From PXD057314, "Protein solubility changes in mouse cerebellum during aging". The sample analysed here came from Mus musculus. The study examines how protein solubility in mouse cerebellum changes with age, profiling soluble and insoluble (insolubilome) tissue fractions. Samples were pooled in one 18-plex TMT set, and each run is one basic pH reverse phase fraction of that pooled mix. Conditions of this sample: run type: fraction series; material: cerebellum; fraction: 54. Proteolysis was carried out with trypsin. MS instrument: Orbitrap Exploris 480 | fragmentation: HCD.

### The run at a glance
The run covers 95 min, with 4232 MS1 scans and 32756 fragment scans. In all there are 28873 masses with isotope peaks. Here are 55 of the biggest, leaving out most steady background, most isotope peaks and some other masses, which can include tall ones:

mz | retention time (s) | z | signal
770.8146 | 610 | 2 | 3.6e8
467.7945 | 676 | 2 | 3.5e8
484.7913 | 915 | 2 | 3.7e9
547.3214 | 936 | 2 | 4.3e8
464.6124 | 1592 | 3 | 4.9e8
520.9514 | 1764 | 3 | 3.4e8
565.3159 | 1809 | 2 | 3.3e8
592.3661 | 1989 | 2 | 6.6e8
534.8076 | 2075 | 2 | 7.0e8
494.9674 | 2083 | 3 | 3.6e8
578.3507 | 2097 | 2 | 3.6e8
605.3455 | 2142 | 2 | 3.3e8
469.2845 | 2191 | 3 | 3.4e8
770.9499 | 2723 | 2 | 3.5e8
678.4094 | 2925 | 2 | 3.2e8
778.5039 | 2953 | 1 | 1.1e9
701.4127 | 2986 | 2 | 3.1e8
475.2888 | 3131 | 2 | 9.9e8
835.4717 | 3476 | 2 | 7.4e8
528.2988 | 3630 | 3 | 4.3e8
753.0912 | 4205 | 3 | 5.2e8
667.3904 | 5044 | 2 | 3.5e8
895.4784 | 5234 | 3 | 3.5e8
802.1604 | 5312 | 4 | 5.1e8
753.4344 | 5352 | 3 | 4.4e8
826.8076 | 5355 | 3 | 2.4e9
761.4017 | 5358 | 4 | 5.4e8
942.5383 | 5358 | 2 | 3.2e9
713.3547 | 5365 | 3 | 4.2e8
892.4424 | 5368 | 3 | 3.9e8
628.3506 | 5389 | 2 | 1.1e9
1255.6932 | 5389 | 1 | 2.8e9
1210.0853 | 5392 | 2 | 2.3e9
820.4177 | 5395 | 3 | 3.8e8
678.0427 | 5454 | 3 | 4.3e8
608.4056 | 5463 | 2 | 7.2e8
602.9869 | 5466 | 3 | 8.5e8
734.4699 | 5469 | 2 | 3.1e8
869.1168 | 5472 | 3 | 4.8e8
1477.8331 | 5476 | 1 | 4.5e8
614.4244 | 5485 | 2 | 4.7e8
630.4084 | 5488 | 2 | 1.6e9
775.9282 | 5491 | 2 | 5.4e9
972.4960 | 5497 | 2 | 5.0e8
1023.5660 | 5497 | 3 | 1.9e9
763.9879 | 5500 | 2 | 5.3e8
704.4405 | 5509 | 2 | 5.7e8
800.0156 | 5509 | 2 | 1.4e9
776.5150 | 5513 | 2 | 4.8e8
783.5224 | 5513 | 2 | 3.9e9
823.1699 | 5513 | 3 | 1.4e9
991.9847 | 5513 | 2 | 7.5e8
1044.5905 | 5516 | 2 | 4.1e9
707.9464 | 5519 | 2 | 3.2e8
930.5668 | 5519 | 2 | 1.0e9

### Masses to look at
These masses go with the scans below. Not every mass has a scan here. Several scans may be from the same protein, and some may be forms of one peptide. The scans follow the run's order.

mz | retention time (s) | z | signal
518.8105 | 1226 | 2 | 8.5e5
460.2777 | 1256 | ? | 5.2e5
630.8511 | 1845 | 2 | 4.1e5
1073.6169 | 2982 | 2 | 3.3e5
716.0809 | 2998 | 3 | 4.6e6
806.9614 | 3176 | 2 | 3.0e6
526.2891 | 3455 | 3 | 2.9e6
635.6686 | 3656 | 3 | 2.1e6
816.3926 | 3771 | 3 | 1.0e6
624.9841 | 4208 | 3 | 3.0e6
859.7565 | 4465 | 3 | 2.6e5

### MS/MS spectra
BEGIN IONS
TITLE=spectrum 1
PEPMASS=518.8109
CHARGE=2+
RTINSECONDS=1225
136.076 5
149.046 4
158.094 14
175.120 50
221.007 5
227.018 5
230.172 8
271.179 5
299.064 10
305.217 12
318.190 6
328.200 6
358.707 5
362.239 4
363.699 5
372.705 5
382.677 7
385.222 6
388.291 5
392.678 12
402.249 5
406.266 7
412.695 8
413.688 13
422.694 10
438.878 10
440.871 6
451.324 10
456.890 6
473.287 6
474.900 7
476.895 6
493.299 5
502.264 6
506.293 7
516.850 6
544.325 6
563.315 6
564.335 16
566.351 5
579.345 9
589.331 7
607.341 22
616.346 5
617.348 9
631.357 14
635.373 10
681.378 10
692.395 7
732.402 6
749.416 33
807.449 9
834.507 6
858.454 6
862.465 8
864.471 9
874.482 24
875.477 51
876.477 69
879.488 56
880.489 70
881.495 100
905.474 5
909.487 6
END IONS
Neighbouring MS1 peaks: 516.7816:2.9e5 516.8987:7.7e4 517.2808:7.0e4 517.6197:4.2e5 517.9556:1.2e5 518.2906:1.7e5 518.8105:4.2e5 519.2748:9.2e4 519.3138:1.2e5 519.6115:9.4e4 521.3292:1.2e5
Best hit: [+304.2071]-TSAAGGLR (99%)
Protein: Rho GTPase-activating protein 27 (Arhgap27, A2AB59)
Ion assignments:
ion	m/z
y1-NH3	158.094
y1	175.120
y2-NH3	271.179
cleaved tag	305.217
y3-NH3	328.200
y4-NH3	385.222
y4	402.249
b1	406.266
y5	473.287
b2	493.299
y6	544.325
b3	564.335
y7	631.357
b4	635.373
b5	692.395
b6	749.416

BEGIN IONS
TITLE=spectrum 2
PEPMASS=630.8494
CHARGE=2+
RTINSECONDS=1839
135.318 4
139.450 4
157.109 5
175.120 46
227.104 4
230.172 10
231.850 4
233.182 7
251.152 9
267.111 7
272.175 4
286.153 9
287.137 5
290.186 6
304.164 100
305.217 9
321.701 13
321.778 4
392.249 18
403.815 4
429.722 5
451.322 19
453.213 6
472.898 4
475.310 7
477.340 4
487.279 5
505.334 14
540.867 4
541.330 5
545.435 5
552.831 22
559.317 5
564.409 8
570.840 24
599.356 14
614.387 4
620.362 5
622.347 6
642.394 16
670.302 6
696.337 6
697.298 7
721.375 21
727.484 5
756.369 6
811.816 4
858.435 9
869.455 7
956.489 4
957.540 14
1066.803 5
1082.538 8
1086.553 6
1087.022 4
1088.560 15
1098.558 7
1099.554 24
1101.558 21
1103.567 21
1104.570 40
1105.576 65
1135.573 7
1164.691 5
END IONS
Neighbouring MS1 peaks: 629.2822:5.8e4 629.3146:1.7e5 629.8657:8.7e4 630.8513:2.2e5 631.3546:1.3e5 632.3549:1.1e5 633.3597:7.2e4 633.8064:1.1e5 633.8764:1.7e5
Best hit: [+304.2071]-SIHLSDER (95%)
Protein: Prolow-density lipoprotein receptor-related protein 1 (Lrp1, Q91ZX7)
Ion assignments:
ion	m/z
y1-H2O	157.109
y1	175.120
y2-H2O	286.153
y2-NH3	287.137
y2	304.164
cleaved tag	305.217
b1	392.249
int. HLSD	453.213
a2	477.340
b2	505.334
b3	642.394
y6	756.369
y7	869.455
b6	957.540

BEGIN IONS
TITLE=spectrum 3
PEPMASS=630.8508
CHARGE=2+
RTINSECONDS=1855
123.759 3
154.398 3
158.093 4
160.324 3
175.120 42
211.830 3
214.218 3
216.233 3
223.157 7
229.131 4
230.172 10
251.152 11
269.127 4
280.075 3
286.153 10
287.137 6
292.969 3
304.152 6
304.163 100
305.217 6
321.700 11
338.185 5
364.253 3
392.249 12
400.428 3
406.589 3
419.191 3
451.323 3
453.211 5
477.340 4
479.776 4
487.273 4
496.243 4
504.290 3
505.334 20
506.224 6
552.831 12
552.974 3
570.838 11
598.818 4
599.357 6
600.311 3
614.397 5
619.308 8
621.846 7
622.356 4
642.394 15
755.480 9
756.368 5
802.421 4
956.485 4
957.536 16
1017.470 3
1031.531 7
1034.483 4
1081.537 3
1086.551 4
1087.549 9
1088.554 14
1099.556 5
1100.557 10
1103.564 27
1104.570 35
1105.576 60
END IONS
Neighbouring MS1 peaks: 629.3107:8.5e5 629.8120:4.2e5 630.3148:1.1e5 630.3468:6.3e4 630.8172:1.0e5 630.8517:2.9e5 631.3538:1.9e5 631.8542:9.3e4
The same precursor as scan 2 and at about the same time. Recurring here: scan 2's b1, b2, b3, b6, y1, y2 and y6.
Best hit: [+304.2071]-SIHLSDER (99%)
Protein: Prolow-density lipoprotein receptor-related protein 1 (Lrp1, Q91ZX7)
Ion assignments:
ion	m/z
y1-NH3	158.093
y1	175.120
int. IH-CO	223.157
int. IH	251.152
y2-H2O	286.153
y2-NH3	287.137
y2	304.163
cleaved tag	305.217
int. HLS	338.185
a1	364.253
b1	392.249
y3	419.191
int. HLSD	453.211
a2	477.340
b2	505.334
y4	506.224
a3	614.397
y5	619.308
prec-H2O²⁺	621.846
b3	642.394
b4	755.480
y6	756.368
b6	957.536

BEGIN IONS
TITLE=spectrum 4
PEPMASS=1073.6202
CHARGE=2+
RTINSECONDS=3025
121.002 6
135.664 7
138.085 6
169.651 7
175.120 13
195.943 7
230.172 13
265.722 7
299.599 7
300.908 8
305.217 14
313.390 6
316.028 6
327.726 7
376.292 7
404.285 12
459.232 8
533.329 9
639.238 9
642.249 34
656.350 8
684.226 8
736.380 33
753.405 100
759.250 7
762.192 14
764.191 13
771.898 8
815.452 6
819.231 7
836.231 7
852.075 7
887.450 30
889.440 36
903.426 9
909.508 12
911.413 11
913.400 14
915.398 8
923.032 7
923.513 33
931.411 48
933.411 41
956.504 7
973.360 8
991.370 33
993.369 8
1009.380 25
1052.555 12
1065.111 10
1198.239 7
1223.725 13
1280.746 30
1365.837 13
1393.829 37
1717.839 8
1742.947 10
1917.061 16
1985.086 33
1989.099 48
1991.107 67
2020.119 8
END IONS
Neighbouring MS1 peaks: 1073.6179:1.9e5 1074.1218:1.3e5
Best hit: [+304.2071]-VEEK[+304.2071]EGIPPQQQR (99%)
Protein: Ubiquitin-like protein NEDD8 (Nedd8, P29595)
Ion assignments:
ion	m/z
y1	175.120
cleaved tag	305.217
a1	376.292
b1	404.285
b2	533.329
y5	656.350
y6-NH3	736.380
y6	753.405
y8	923.513
y9	1052.555
prec-NH3²⁺	1065.111
b5	1223.725
b6	1280.746
a7	1365.837
b7	1393.829
y12	1742.947

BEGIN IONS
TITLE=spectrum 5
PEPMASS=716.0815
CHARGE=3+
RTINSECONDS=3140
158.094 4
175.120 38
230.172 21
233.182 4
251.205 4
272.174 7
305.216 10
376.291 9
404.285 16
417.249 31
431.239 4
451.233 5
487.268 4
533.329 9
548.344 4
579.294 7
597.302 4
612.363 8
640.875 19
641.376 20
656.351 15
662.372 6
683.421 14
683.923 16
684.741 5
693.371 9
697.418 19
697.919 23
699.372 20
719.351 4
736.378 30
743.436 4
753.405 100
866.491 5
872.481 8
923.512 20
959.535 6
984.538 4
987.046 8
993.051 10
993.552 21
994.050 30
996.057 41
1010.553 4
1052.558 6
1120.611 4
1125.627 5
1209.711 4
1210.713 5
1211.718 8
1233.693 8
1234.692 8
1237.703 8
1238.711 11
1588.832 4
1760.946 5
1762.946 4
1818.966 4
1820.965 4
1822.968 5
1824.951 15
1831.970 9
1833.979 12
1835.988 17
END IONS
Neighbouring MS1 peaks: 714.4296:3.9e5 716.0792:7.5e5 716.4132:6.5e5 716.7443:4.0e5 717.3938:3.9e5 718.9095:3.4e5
The same neutral mass as scan 4, in a different charge state, but 2 min later. The peaks in common include that scan's b1, b2, y1, y5, y6, y8 and y9.
Best hit: [+304.2071]-VEEK[+304.2071]EGIPPQQQR (99%)
Protein: Ubiquitin-like protein NEDD8 (Nedd8, P29595)
Ion assignments:
ion	m/z
y1-NH3	158.094
y1	175.120
cleaved tag	305.216
a1	376.291
b1	404.285
y3	431.239
int. PPQQ	451.233
b2	533.329
int. PPQQQ	579.294
b5²⁺	612.363
b6²⁺	640.875
b6²⁺ iso1	641.376
y5	656.351
b3	662.372
b7²⁺	697.418
b7²⁺ iso1	697.919
y6-NH3	736.378
y6	753.405
y7	866.491
y8	923.512
y9	1052.558

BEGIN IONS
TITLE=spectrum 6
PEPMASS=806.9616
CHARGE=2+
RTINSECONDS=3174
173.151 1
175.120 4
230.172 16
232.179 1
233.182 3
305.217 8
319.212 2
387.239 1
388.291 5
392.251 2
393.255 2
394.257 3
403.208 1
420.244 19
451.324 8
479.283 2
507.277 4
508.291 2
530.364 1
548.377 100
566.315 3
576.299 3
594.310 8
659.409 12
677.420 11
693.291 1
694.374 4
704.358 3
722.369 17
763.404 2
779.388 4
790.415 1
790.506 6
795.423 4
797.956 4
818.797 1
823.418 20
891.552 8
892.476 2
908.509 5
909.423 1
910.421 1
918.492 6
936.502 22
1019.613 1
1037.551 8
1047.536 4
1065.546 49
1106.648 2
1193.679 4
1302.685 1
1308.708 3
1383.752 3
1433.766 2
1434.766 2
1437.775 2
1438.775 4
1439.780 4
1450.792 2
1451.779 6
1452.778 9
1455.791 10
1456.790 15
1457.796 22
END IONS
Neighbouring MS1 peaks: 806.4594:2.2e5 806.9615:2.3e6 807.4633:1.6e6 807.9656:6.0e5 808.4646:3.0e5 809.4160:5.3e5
Best hit: [+304.2071]-DSSQTLEPK[+304.2071] (99%)
Protein: Synaptojanin-1 (Synj1, Q8CHC4)
Ion assignments:
ion	m/z
cleaved tag	305.217
y4-NH3²⁺	387.239
a1	392.251
b1	420.244
y1	451.324
a2	479.283
b2	507.277
y2-H2O	530.364
y2	548.377
a3	566.315
b3-H2O	576.299
b3	594.310
y3-H2O	659.409
y3	677.420
a4	694.374
b4-H2O	704.358
b4	722.369
y4	790.506
a5	795.423
prec-H2O²⁺	797.956
b5	823.418
y5	891.552
a6	908.509
b6-H2O	918.492
b6	936.502
y6	1019.613
a7	1037.551
b7-H2O	1047.536
b7	1065.546
y7	1106.648
y8	1193.679

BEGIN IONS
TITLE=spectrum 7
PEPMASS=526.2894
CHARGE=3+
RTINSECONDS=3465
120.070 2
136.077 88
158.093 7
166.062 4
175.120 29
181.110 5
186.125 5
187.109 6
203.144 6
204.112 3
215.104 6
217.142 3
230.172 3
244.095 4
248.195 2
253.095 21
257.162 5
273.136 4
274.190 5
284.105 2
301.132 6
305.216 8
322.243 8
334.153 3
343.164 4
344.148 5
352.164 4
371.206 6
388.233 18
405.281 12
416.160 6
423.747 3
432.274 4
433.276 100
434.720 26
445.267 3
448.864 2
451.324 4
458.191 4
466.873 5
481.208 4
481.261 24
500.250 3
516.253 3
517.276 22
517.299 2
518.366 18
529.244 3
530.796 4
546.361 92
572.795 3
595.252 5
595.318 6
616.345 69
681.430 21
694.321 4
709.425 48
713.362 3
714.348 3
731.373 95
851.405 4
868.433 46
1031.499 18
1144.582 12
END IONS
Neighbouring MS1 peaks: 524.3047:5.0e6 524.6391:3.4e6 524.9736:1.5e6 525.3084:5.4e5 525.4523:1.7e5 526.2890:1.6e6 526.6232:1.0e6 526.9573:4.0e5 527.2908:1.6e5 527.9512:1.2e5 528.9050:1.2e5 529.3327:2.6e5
Best hit: [+304.2071]-QLYHDVENVR (99%)
Protein: ELMO domain-containing protein 2 (Elmod2, Q8BGF6)
Ion assignments:
ion	m/z
imm. Y	136.077
y1-NH3	158.093
y1	175.120
int. DV-CO	187.109
int. DV	215.104
int. EN	244.095
int. HD	253.095
y2-NH3	257.162
int. YH-CO	273.136
y2	274.190
int. YH	301.132
cleaved tag	305.216
int. VEN	343.164
int. DVE	344.148
int. HDV	352.164
y3-NH3	371.206
y3	388.233
a1	405.281
int. YHD	416.160
b4²⁺	423.747
b1	433.276
y7²⁺	434.720
int. DVEN	458.191
int. HDVE	481.208
b5²⁺	481.261
y4-NH3	500.250
y8²⁺	516.253
y4	517.276
a2	518.366
int. LYHD	529.244
b6²⁺	530.796
b2	546.361
y9²⁺	572.795
b7²⁺	595.318
y5	616.345
a3	681.430
b3	709.425
y6-H2O	713.362
y6-NH3	714.348
y6	731.373
y7-NH3	851.405
y7	868.433
y8	1031.499
y9	1144.582

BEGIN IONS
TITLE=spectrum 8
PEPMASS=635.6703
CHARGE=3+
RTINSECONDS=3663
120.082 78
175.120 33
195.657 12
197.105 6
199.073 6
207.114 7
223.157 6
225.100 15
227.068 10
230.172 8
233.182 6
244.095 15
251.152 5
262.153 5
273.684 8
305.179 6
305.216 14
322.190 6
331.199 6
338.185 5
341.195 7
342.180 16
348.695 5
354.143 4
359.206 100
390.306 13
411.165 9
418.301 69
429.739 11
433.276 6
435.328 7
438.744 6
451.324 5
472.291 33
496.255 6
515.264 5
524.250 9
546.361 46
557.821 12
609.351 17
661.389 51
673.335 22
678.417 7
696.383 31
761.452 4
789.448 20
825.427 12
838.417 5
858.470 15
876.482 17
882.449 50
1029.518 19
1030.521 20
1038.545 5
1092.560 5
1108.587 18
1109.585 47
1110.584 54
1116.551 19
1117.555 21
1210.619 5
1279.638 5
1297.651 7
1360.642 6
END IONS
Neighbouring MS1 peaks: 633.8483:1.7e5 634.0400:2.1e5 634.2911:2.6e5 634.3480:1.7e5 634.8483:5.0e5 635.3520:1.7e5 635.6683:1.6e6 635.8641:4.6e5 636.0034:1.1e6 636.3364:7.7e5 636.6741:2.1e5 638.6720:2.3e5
Best hit: [+304.2071]-IQDQSFGESHIPSR (99%)
Protein: Phosphatase and actin regulator 4 (Phactr4, Q501J7)
Ion assignments:
ion	m/z
imm. F	120.082
y1	175.120
int. SH-CO	197.105
int. HI-CO	223.157
int. SH	225.100
int. QD	244.095
int. HI	251.152
y2	262.153
y5²⁺	305.179
cleaved tag	305.216
int. SHI	338.185
y3-H2O	341.195
y3-NH3	342.180
y6²⁺	348.695
int. ESH	354.143
y3	359.206
a1	390.306
int. GESH	411.165
b1	418.301
y4	472.291
y9²⁺	515.264
b2	546.361
y5	609.351
b3	661.389
y6	696.383
a4	761.452
b4	789.448
y7	825.427
b5-H2O	858.470
b5	876.482
y8	882.449
y9	1029.518
y9 iso1	1030.521
y10	1116.551
y10 iso1	1117.555

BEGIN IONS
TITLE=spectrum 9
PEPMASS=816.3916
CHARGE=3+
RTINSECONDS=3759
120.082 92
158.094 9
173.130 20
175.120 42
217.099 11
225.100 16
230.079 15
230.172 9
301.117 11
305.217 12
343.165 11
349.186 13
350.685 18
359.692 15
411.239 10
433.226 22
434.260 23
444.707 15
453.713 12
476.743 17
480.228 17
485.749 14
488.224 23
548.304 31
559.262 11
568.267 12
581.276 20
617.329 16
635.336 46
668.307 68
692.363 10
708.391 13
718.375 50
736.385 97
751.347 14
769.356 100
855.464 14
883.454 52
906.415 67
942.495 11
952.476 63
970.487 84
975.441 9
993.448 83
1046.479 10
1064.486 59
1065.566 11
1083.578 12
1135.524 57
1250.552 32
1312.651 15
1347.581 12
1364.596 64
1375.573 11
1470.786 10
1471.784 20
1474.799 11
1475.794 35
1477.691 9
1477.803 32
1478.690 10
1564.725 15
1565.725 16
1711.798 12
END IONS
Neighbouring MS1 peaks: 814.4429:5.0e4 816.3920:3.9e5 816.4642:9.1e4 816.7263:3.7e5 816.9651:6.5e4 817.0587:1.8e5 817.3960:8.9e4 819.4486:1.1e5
Best hit: [+304.2071]-ENSTFSINDAASHTSTMSSR (99%)
Protein: Signal-induced proliferation-associated 1-like protein 1 (Sipa1l1, Q8C0T5)
Ion assignments:
ion	m/z
imm. F	120.082
y1-NH3	158.094
y1	175.120
int. SH	225.100
int. ND	230.079
int. NDA	301.117
cleaved tag	305.217
int. IND	343.165
y3	349.186
b1	434.260
y8-H2O²⁺	444.707
y8²⁺	453.713
y4	480.228
y9-H2O²⁺	488.224
b2	548.304
y11-H2O²⁺	559.262
y11²⁺	568.267
y5	581.276
b3-H2O	617.329
b3	635.336
y6	668.307
a4	708.391
b4-H2O	718.375
b4	736.385
y7-H2O	751.347
y7	769.356
a5	855.464
b5	883.454
y8	906.415
a6	942.495
b6-H2O	952.476
b6	970.487
y9-H2O	975.441
y9	993.448
y10-H2O	1046.479
y10	1064.486
b7-H2O	1065.566
b7	1083.578
y11	1135.524
y12	1250.552
b9	1312.651
y13-NH3	1347.581
y13	1364.596
y14	1477.691
y14 iso1	1478.690
y15	1564.725
y15 iso1	1565.725
y16	1711.798

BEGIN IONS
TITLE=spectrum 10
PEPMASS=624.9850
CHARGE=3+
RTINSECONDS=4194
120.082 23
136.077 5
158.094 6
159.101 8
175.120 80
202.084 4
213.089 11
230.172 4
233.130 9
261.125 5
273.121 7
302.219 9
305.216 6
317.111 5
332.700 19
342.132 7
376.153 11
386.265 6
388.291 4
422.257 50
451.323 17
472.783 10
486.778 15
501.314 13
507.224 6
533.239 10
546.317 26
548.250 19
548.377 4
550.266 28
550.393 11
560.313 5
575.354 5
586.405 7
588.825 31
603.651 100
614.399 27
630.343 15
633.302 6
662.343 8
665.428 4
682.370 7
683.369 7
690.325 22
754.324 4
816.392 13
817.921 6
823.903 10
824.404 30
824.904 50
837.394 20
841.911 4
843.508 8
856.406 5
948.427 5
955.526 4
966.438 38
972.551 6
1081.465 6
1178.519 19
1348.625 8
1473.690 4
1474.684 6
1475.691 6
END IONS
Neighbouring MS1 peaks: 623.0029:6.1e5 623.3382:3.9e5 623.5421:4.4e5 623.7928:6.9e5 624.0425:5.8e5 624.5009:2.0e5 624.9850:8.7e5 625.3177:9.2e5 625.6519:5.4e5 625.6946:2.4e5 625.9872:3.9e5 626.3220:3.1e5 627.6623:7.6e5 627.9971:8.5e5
Best hit: [+304.2071]-RGLPDEFGM[+15.9949]PYDR (99%)
Protein: Protein shisa-6 (Shisa6, Q3UH99)
Ion assignments:
ion	m/z
imm. F	120.082
imm. Y	136.077
y1-NH3	158.094
y1	175.120
y2-NH3	273.121
cleaved tag	305.216
int. PDE	342.132
int. PYD	376.153
b5²⁺	422.257
b6²⁺	486.778
b2-NH3	501.314
y4-NH3	533.239
y4	550.266
b7²⁺	560.313
b8²⁺	588.825
prec-CH4SO³⁺	603.651
b3-NH3	614.399
y5-CH4SO	633.302
b9²⁺	662.343
y6-CH4SO	690.325
y6	754.324
y7-CH4SO	837.394
b5	843.508
b6-NH3	955.526
y8-CH4SO	966.438
b6	972.551
y9-CH4SO	1081.465
y10-CH4SO	1178.519
y12-CH4SO	1348.625

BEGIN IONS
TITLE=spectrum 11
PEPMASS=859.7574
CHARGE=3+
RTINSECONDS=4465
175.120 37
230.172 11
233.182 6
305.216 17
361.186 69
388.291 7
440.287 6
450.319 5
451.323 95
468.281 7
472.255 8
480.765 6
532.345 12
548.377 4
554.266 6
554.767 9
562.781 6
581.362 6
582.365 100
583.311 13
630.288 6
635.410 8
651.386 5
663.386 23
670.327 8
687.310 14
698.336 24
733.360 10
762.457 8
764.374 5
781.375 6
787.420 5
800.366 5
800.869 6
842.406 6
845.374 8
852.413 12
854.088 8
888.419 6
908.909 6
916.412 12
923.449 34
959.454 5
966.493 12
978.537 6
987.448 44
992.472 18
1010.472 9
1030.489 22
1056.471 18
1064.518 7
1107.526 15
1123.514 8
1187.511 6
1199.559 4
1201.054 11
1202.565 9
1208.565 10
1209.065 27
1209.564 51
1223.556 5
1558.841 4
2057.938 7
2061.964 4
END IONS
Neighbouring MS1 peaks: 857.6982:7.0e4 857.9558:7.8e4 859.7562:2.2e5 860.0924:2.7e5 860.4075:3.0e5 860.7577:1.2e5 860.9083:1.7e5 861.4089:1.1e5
Best hit: [+304.2071]-GGLMVSEMESQPPSRGPGDGER (90%)
Protein: Pre-mRNA-processing factor 40 homolog A (Prpf40a, Q9R1C7)
Ion assignments:
ion	m/z
y1	175.120
cleaved tag	305.216
y3	361.186
b3	532.345
y11-NH3²⁺	554.266
y11²⁺	562.781
y6	630.288
b4	663.386
y13²⁺	670.327
y7	687.310
b5	762.457
y15²⁺	800.366
y15²⁺ iso1	800.869
prec-NH3³⁺	854.088
b7	978.537
y10-NH3	1010.472
y11-NH3	1107.526

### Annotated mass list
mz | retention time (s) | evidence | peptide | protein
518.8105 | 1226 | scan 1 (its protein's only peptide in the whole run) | [+304.2071]-TSAAGGLR | Arhgap27 (rests on one peptide)
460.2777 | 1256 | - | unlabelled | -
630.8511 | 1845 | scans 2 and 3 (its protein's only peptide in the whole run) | [+304.2071]-SIHLSDER | Lrp1 (rests on one peptide)
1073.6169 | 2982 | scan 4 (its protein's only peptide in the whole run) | [+304.2071]-VEEK[+304.2071]EGIPPQQQR | Nedd8 (rests on one peptide)
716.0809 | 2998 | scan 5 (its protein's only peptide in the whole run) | [+304.2071]-VEEK[+304.2071]EGIPPQQQR | Nedd8 (rests on one peptide)
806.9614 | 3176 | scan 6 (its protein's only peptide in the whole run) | [+304.2071]-DSSQTLEPK[+304.2071] | Synj1 (rests on one peptide)
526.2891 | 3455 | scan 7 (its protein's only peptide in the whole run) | [+304.2071]-QLYHDVENVR | Elmod2 (rests on one peptide)
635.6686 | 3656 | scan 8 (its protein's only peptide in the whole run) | [+304.2071]-IQDQSFGESHIPSR | Phactr4 (rests on one peptide)
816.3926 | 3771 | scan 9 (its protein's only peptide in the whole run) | [+304.2071]-ENSTFSINDAASHTSTMSSR | Sipa1l1 (rests on one peptide)
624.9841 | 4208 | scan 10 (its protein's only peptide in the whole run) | [+304.2071]-RGLPDEFGM[+15.9949]PYDR | Shisa6 (rests on one peptide)
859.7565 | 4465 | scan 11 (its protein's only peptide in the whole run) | [+304.2071]-GGLMVSEMESQPPSRGPGDGER | Prpf40a (rests on one peptide)